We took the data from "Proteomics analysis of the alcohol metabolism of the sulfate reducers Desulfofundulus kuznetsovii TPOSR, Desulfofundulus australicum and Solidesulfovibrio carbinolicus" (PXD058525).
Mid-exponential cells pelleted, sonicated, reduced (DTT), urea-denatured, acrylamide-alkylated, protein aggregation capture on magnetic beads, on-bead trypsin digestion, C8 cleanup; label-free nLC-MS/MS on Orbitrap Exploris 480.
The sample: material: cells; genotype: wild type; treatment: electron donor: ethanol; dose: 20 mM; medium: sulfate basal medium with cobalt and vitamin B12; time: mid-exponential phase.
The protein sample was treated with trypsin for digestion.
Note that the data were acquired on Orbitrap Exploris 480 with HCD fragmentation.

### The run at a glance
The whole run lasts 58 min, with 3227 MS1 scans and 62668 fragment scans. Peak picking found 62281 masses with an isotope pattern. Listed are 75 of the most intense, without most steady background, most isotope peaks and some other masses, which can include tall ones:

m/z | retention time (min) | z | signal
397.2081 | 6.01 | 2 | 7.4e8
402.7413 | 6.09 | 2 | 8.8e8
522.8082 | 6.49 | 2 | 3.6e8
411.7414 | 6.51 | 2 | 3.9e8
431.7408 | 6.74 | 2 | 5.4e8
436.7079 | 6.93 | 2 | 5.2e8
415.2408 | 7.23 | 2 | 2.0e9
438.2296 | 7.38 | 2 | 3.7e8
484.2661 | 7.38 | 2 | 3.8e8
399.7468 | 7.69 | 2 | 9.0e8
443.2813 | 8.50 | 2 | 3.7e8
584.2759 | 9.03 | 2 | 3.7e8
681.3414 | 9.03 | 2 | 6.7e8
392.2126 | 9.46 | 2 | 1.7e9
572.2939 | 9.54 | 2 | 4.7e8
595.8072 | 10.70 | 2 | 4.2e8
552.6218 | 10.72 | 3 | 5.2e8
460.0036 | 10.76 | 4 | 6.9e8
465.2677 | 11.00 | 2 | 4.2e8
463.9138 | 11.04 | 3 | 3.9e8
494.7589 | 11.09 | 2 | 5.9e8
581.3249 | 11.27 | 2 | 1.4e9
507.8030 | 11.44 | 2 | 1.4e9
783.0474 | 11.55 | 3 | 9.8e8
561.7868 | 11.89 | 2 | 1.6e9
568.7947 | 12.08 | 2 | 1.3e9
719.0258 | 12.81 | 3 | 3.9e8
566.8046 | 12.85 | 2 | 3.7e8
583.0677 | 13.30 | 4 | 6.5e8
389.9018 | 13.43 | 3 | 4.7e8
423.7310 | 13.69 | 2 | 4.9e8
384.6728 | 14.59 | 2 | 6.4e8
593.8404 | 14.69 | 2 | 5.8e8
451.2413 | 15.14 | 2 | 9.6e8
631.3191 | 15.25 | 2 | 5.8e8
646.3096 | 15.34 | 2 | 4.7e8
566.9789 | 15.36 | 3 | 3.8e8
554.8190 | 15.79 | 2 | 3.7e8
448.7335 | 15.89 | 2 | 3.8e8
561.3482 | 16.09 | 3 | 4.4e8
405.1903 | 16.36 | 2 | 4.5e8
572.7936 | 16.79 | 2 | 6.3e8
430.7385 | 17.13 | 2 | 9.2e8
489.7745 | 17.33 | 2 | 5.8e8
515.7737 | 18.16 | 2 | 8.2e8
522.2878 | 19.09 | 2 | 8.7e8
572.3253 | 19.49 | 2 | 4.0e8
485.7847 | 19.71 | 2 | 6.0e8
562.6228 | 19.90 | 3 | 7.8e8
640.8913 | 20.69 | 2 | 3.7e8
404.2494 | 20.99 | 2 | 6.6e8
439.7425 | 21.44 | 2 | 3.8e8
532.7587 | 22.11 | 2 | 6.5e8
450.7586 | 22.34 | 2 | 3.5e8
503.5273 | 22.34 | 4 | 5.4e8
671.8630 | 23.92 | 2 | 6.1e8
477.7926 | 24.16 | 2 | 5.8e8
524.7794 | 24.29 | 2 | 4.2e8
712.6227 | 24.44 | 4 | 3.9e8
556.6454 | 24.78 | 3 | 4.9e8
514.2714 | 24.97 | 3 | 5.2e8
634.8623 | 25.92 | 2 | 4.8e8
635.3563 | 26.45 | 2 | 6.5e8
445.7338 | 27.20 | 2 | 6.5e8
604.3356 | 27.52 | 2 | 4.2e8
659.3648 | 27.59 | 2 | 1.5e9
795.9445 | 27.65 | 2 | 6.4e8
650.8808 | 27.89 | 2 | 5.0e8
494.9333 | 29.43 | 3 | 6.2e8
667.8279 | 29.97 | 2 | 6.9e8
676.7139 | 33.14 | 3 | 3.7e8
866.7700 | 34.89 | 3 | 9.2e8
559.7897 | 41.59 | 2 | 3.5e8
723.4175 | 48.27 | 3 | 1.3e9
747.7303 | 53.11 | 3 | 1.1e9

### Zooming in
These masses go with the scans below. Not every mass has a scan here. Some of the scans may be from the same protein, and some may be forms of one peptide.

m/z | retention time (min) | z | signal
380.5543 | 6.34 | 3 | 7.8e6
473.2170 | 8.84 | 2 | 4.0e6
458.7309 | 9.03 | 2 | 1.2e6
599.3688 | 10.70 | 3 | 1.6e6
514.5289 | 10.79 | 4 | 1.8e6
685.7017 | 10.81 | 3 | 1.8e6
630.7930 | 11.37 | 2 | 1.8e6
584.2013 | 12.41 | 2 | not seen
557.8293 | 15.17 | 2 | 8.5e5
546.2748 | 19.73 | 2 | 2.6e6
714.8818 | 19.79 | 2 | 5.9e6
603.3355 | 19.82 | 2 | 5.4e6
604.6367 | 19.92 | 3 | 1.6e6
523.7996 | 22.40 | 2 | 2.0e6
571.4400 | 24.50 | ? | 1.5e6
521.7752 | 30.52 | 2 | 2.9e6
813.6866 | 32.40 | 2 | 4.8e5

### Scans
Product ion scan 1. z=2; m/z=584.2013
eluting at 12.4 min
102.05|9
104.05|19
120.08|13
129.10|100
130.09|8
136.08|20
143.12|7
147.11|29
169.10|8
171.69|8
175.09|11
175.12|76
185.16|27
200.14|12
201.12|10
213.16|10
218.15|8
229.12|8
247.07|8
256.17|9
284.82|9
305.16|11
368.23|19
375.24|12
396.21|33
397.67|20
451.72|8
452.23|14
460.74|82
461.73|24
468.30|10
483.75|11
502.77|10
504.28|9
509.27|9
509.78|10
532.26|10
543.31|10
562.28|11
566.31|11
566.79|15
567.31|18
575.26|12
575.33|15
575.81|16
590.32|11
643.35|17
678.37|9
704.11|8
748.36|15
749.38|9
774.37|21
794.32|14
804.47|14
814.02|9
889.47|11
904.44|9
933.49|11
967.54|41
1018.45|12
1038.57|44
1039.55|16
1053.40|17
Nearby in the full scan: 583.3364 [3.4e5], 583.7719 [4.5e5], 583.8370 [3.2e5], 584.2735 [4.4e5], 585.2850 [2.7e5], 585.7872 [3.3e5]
Fragment annotation: none
Best candidate: no confident match

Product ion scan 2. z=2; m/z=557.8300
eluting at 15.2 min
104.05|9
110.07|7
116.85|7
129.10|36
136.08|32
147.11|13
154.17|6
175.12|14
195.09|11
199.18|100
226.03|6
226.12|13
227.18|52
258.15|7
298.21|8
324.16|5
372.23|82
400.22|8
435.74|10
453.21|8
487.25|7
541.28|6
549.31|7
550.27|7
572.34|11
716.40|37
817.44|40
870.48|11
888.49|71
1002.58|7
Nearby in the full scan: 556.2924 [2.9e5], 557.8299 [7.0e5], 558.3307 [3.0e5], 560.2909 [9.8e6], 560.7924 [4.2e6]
Fragment annotation: y1 (147.11), y3 (372.23), y5 (572.34), y7 (716.40), y8 (817.44), y9 (888.49), b2 (227.18), b3 (298.21), y1-H2O (129.10), y2-NH3 (258.15), y8-H2O^2 (400.22), y9-H2O (870.48), y9-H2O^2 (435.74), a2 (199.18), prec-NH3^2 (549.31), internal PQ (226.12)
Best candidate: LLATGSSLPQK (confidence 0.99)

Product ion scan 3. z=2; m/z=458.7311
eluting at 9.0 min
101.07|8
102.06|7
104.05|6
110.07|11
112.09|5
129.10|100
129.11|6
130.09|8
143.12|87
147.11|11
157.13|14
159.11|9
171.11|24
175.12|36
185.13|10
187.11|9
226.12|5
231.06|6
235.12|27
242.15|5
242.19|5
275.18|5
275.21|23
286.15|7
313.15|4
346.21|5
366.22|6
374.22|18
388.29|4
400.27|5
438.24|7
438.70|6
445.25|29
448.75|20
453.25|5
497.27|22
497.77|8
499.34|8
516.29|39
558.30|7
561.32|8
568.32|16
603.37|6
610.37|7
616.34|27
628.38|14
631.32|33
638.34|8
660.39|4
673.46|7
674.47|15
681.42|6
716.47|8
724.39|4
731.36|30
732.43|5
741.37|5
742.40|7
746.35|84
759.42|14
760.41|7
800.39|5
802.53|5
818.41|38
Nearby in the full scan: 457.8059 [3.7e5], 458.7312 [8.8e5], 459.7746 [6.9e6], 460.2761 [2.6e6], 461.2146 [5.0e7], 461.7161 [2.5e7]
Fragment annotation: y1 (175.12), y3 (374.22), y4 (445.25), y5 (516.29), y6 (631.32), y7 (746.35), b2 (171.11), a2 (143.12), imm Q (101.07), imm R-NH3 (112.09), imm R (129.11)
Best candidate: GLDDAAAQR (confidence 0.99)

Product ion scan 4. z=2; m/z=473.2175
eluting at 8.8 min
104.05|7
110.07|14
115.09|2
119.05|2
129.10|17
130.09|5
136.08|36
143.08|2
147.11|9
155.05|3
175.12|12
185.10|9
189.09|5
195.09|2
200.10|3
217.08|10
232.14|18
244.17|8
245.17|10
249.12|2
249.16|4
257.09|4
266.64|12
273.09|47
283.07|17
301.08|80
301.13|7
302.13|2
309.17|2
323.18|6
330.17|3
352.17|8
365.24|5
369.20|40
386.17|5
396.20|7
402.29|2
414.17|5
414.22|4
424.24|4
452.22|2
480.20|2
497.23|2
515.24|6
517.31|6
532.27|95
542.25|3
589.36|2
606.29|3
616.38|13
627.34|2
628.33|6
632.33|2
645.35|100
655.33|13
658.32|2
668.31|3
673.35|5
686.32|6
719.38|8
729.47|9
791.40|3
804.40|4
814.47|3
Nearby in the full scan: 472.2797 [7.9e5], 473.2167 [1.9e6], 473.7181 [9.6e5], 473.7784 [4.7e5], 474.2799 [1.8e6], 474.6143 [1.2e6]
Fragment annotation: none
Best candidate: no reliable match

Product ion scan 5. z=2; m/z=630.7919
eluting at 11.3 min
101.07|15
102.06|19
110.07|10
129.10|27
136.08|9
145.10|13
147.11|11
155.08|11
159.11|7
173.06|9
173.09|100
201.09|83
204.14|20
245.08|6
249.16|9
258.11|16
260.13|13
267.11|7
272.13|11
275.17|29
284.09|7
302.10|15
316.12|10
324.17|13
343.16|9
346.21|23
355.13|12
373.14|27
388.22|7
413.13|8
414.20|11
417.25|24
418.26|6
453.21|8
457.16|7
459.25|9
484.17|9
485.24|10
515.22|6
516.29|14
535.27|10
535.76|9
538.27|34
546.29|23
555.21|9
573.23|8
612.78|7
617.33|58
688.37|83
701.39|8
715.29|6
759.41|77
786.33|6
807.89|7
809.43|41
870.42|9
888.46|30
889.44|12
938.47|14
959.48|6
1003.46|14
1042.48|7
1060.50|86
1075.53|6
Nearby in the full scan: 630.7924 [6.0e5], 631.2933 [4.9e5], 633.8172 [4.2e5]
Fragment annotation: y1 (147.11), y2 (204.14), y3 (275.17), y4 (346.21), y5 (417.25), y6 (546.29), y7 (617.33), y8 (688.37), y9 (759.41), y10 (888.46), y11 (1003.46), y12 (1060.50), b2 (201.09), b3 (258.11), b4 (373.14), b6 (573.23), b8 (715.29), y1-H2O (129.10), y12-H2O (1042.48), b4-H2O (355.13), b5-H2O (484.17), b6-H2O (555.21), a2 (173.09), internal GD (173.06), internal DE (245.08), internal EAA (272.13), internal EGD-H2O (284.09), internal EGD (302.10), internal DEA (316.12), internal EAAA (343.16), imm E (102.06)
Best candidate: AEGDEAAAEAAAGK (confidence 0.99)

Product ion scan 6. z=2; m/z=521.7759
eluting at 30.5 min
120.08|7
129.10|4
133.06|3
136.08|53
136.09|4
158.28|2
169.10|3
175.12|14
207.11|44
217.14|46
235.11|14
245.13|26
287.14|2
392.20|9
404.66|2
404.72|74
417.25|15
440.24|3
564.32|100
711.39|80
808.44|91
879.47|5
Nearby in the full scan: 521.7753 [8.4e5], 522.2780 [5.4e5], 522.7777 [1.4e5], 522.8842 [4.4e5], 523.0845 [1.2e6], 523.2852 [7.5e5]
Fragment annotation: y1 (175.12), y3 (417.25), y4 (564.32), y5 (711.39), y6 (808.44), y6^2 (404.72), y7 (879.47), y7^2 (440.24), b2 (235.11), y2-NH3 (287.14), a2 (207.11), internal AP (169.10), internal PF-CO (217.14), internal PF (245.13), internal PFF (392.20), imm F (120.08), imm Y (136.08)
Best candidate: YAPFFIER (confidence 0.99)

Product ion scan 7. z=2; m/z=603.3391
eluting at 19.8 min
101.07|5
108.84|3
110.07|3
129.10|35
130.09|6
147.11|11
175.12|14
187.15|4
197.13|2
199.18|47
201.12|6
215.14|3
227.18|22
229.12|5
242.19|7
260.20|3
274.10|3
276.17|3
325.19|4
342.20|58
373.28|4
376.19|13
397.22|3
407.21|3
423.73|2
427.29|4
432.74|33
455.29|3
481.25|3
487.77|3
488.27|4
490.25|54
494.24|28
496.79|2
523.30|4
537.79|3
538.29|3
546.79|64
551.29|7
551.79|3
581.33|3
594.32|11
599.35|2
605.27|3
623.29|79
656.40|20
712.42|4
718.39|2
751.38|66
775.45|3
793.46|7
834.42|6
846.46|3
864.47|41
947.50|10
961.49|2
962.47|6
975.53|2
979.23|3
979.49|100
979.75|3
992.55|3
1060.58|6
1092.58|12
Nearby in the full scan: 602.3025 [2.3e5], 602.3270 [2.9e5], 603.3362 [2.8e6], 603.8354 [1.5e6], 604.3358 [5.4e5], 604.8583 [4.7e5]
Fragment annotation: y1 (175.12), y2 (276.17), y3 (407.21), y4 (494.24), y5 (623.29), y6 (751.38), y6^2 (376.19), y7 (864.47), y7^2 (432.74), y8 (979.49), y8^2 (490.25), y9 (1092.58), y9^2 (546.79), b2 (227.18), b3 (342.20), b4 (455.29), b6 (712.42), y5-H2O (605.27), y7-H2O (846.46), y7-H2O^2 (423.73), y8-NH3 (962.47), y8-H2O^2 (481.25), y9-H2O^2 (537.79), a2 (199.18), a4 (427.29), prec-H2O^2 (594.32), internal LD-CO (201.12), internal LD (229.12), internal LK (242.19)
Best candidate: ILDLKESMTR (confidence 0.90)

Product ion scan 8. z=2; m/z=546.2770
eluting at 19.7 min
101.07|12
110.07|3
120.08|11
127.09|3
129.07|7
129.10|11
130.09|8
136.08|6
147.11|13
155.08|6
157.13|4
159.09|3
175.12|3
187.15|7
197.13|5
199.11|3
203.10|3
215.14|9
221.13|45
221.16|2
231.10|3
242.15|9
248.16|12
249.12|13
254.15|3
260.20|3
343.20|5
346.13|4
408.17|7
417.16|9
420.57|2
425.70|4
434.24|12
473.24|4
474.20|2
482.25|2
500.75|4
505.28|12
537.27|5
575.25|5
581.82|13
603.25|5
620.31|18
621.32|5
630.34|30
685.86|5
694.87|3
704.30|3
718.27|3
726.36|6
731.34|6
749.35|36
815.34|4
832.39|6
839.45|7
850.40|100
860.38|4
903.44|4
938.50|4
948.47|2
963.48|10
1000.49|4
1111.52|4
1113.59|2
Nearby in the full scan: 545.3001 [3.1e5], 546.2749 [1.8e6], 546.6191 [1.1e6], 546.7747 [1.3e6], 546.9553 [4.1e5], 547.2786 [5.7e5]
Fragment annotation: y1 (147.11), y2 (248.16), y3 (434.24), y4 (505.28), y5 (620.31), y6 (749.35), y7 (850.40), y7^2 (425.70), y8 (963.48), y8^2 (482.25), b2 (129.07), b3 (242.15), b4 (343.20), y1-H2O (129.10), y1-NH3 (130.09), y6-H2O (731.34), y7-H2O (832.39), y8-H2O^2 (473.24), a2 (101.07), prec-H2O^2 (537.27), internal IT-CO (187.15), internal IT-H2O (197.13), internal TE-CO (203.10), internal IT (215.14), internal TE (231.10), internal TED (346.13), internal TEDA (417.16), internal DAWT (474.20), imm W (159.09)
Best candidate: GAITEDAWTK (confidence 0.99)

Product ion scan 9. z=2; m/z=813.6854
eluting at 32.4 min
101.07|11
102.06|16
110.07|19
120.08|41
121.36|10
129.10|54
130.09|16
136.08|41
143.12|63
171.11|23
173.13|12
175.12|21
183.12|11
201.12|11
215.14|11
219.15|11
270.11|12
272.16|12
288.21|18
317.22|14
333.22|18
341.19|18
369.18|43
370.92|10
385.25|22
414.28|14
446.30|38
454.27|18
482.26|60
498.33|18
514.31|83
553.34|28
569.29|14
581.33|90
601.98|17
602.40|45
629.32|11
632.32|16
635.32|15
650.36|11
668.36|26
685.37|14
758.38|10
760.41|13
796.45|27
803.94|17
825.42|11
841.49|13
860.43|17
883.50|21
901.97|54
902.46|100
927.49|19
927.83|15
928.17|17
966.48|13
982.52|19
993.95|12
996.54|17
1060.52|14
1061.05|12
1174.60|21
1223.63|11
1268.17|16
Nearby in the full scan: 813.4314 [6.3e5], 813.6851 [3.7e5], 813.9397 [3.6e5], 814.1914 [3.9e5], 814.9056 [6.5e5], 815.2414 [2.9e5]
Fragment annotation: none
Best candidate: not identified

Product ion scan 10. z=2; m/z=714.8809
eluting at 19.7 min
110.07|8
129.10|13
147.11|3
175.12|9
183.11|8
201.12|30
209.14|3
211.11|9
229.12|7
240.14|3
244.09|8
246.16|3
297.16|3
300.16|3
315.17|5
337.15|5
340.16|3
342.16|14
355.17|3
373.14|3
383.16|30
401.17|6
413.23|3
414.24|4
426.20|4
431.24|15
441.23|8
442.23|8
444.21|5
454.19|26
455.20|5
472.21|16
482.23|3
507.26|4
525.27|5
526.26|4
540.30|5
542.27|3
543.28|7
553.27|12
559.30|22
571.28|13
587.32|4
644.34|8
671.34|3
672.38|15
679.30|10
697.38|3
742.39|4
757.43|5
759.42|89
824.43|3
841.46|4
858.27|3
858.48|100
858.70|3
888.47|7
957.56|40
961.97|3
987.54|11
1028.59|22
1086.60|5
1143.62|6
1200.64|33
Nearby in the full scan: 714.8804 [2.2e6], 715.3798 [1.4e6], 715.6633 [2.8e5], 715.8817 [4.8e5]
Fragment annotation: y1 (175.12), y2 (246.16), y4 (431.24), y5 (559.30), y6 (672.38), y7 (759.42), y8 (858.48), y9 (957.56), y10 (1028.59), y11 (1143.62), y12 (1200.64), b2 (229.12), b4 (401.17), b5 (472.21), b6 (571.28), y5-NH3 (542.27), y7-NH3 (742.39), y8-NH3 (841.46), b2-H2O (211.11), b4-H2O (383.16), b5-H2O (454.19), b6-H2O (553.27), a2 (201.12), a5 (444.21), a6 (543.28), internal GDA (244.09)
Best candidate: EVGDAVVSIQGQAR (confidence 0.99)
Likely interfering peptide: FGHVVMLGPTNAGK, charge 2, m/z 714.38; its peaks: y1 (147.11), b3 (342.16), b4 (441.23), b5 (540.30), y7 (644.34), b6 (671.34), y8 (757.43), y9 (888.47), y11 (1086.60)

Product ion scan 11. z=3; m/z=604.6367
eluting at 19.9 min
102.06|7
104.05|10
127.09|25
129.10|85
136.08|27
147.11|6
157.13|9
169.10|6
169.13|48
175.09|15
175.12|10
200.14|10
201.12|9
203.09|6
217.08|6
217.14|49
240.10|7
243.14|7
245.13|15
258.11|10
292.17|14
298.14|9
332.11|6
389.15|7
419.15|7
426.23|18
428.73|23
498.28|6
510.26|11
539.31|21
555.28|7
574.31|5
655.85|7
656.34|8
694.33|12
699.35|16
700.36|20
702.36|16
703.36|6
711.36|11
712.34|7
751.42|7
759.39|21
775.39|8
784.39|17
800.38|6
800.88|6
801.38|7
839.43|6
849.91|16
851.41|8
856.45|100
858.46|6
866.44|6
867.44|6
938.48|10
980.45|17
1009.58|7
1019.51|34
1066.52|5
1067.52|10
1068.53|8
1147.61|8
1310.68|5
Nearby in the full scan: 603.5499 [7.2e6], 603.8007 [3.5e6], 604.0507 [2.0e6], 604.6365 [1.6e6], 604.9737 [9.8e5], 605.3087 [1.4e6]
Fragment annotation: y1 (175.12), y3 (426.23), y4 (539.31), y5 (702.36), y6 (759.39), y7 (856.45), y7^2 (428.73), y8 (1019.51), y8^2 (510.26), y9 (1147.61), y9^2 (574.31), y10 (1310.68), y10^2 (655.85), y12^2 (784.39), y13^2 (849.91), b2 (245.13), y7-NH3 (839.43), y11-NH3^2 (711.36), b6-H2O (775.39), a2 (217.14), internal EQ-H2O (240.10), internal EQ (258.11), internal YK (292.17), internal MEQ (389.15), imm E (102.06), imm M (104.05), imm Y (136.08)
Best candidate: LMEQYKYPGYLNHR (confidence 0.99)

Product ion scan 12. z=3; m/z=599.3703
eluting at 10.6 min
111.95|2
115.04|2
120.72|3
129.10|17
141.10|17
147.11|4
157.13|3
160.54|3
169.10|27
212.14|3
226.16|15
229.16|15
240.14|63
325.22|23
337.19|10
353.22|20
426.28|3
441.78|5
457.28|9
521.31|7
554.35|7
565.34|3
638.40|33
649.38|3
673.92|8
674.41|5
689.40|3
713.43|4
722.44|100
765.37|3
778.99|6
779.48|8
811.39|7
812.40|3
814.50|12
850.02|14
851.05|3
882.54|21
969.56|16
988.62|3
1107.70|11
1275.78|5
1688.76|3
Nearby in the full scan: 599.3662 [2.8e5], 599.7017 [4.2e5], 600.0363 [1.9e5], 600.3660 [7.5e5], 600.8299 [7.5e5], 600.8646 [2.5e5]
Fragment annotation: y1 (147.11), y5 (457.28), y9 (882.54), y9^2 (441.78), y11 (1107.70), y11^2 (554.35), y13 (1275.78), y13^2 (638.40), y14^2 (673.92), y15^2 (722.44), y16^2 (778.99), y17^2 (814.50), y18^2 (850.02), b2 (169.10), b3 (240.14), b4 (353.22), b6 (521.31), b8 (689.40), y1-H2O (129.10), y15-H2O^2 (713.43), a2 (141.10), a3 (212.14), a4 (325.22), internal PK (226.16), internal PAPA (337.19), internal KPVT (426.28)
Best candidate: PAAIPAPAPKPVTKPAAAK (confidence 0.99)

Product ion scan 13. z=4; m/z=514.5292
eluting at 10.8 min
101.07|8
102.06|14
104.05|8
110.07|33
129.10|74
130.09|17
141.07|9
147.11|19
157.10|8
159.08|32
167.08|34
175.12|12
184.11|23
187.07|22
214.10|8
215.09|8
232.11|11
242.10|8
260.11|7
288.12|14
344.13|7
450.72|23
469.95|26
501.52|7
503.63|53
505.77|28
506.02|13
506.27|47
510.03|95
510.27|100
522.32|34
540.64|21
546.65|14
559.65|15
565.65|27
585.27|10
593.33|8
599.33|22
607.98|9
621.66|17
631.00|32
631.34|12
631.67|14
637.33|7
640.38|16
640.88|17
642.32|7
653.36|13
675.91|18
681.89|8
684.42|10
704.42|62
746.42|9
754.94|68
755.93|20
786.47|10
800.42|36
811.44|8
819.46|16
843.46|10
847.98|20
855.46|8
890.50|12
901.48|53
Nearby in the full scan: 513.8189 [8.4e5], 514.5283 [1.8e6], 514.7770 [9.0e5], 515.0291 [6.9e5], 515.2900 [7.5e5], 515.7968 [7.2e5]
Fragment annotation: y1 (147.11), y7 (684.42), y13^2 (640.38), y14^2 (675.91), y15^2 (704.42), y15^3 (469.95), y16^2 (754.94), y16^3 (503.63), y17^2 (819.46), y17^3 (546.65), y18^2 (847.98), y18^3 (565.65), y19^3 (599.33), b2 (260.11), y1-H2O (129.10), y1-NH3 (130.09), y16-NH3^2 (746.42), b2-H2O (242.10), b3-NH3 (344.13), b12-H2O^2 (585.27), b13-NH3^2 (642.32), a1 (101.07), a2 (232.11), prec-H2O^4 (510.03), prec-NH3^4 (510.27), internal TG-H2O (141.07), internal TG (159.08), internal GE (187.07), internal TGE (288.12), imm E (102.06), imm M (104.05), y13^2+i (640.88)
Best candidate: QMTGETGASRPALAAARPAAK (confidence 0.90)

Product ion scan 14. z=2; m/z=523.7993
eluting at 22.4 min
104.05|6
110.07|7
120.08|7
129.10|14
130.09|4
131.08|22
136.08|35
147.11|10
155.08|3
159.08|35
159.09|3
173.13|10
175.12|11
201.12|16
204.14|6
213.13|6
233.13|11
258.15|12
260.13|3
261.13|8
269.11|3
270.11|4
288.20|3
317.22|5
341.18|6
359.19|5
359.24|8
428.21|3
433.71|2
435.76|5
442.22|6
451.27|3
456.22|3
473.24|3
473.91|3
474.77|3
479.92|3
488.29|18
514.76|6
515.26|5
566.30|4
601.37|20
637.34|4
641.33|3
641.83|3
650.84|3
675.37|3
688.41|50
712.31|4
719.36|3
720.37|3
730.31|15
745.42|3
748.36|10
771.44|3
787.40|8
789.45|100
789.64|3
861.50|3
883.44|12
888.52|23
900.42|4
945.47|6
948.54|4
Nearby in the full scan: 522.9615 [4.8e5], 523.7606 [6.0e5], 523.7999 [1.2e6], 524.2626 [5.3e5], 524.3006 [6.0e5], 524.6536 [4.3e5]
Fragment annotation: y1 (175.12), y2 (288.20), y3 (359.24), y4 (488.29), y5 (601.37), y6 (688.41), y7 (789.45), y8 (888.52), b2 (159.08), b3 (258.15), b4 (359.19), y7-H2O (771.44), y8-H2O^2 (435.76), b4-H2O (341.18), b5-H2O (428.21), a2 (131.08), internal VT-CO (173.13), internal VT (201.12)
Best candidate: SAVTSIEAIR (confidence 0.99)

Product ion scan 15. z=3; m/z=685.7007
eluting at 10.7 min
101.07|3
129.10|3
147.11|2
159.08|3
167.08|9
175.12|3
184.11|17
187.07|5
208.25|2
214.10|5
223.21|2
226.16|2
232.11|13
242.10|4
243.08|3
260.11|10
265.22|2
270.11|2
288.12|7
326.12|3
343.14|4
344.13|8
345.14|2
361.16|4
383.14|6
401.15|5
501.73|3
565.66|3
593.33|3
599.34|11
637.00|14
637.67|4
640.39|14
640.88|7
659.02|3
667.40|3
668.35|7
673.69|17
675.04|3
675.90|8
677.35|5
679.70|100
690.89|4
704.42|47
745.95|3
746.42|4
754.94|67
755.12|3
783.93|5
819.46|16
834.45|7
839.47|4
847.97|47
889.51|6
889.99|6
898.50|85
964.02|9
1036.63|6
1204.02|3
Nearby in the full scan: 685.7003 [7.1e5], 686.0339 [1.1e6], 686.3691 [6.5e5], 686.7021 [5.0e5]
The same neutral mass as scan 13, at another charge and at about the same time. Shared peaks include that scan's y1, y13^2, y14^2, y15^2, y16^2, y17^2, y18^2 and y19^3.
Fragment annotation: y1 (147.11), y11 (1036.63), y13^2 (640.39), y14^2 (675.90), y15^2 (704.42), y16^2 (754.94), y17^2 (819.46), y18^2 (847.97), y19^2 (898.50), y19^3 (599.34), y20^2 (964.02), b2 (260.11), b3 (361.16), y1-H2O (129.10), y7-NH3 (667.40), y16-NH3^2 (746.42), y18-NH3^2 (839.47), y19-NH3^2 (889.99), b2-H2O (242.10), b2-NH3 (243.08), b3-H2O (343.14), b3-NH3 (344.13), b4-NH3 (401.15), a1 (101.07), a2 (232.11), prec-H2O^3 (679.70), internal TG (159.08), internal GE (187.07), internal TGE (288.12)
Best candidate: QMTGETGASRPALAAARPAAK (confidence 0.99)

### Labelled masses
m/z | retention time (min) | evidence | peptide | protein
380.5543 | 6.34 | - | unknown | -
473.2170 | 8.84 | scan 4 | unknown | -
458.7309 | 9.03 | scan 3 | GLDDAAAQR | PHP domain-containing protein (A0A4P6HY53)
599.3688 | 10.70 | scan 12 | PAAIPAPAPKPVTKPAAAK | Chemotaxis protein (A0A4P6HLV4)
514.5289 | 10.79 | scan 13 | QMTGETGASRPALAAARPAAK | Chemotaxis protein (A0A4P6HLV4)
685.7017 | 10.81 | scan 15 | QMTGETGASRPALAAARPAAK | Chemotaxis protein (A0A4P6HLV4)
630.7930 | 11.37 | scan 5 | AEGDEAAAEAAAGK | DUF4019 domain-containing protein (A0A4P6HPM7)
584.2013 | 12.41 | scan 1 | unknown | -
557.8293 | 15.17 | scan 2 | LLATGSSLPQK | PHP domain-containing protein (A0A4P6HY53)
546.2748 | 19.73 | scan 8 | GAITEDAWTK | DUF4019 domain-containing protein (A0A4P6HPM7)
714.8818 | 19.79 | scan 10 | EVGDAVVSIQGQAR | Chemotaxis protein (A0A4P6HLV4)
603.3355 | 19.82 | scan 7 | ILDLKESMTR | Chemotaxis protein (A0A4P6HLV4)
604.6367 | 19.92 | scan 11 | LMEQYKYPGYLNHR | Chemotaxis protein (A0A4P6HLV4)
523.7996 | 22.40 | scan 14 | SAVTSIEAIR | Chemotaxis protein (A0A4P6HLV4)
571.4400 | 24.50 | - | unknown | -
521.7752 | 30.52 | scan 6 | YAPFFIER | Chemotaxis protein (A0A4P6HLV4)
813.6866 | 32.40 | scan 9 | unknown | -

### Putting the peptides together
- Scans 2 and 3: 2 peptides of PHP domain-containing protein (C3Y92_02830, A0A4P6HY53, Solidesulfovibrio carbinolicus). These scans cover residues 281-300 of its 300 residues.
- Scans 5 and 8: 2 peptides of DUF4019 domain-containing protein (C3Y92_18095, A0A4P6HPM7, Solidesulfovibrio carbinolicus). These scans cover residues 23-36 and 59-68 of its 139 residues.
- Scans 6, 7, 10, 11, 12, 13, 14 and 15: 7 peptides of Chemotaxis protein (C3Y92_13255, A0A4P6HLV4, Solidesulfovibrio carbinolicus). These scans cover residues 369-378, 381-390, 453-466, 565-585, 627-645, 723-736 and 783-790 of its 793 residues.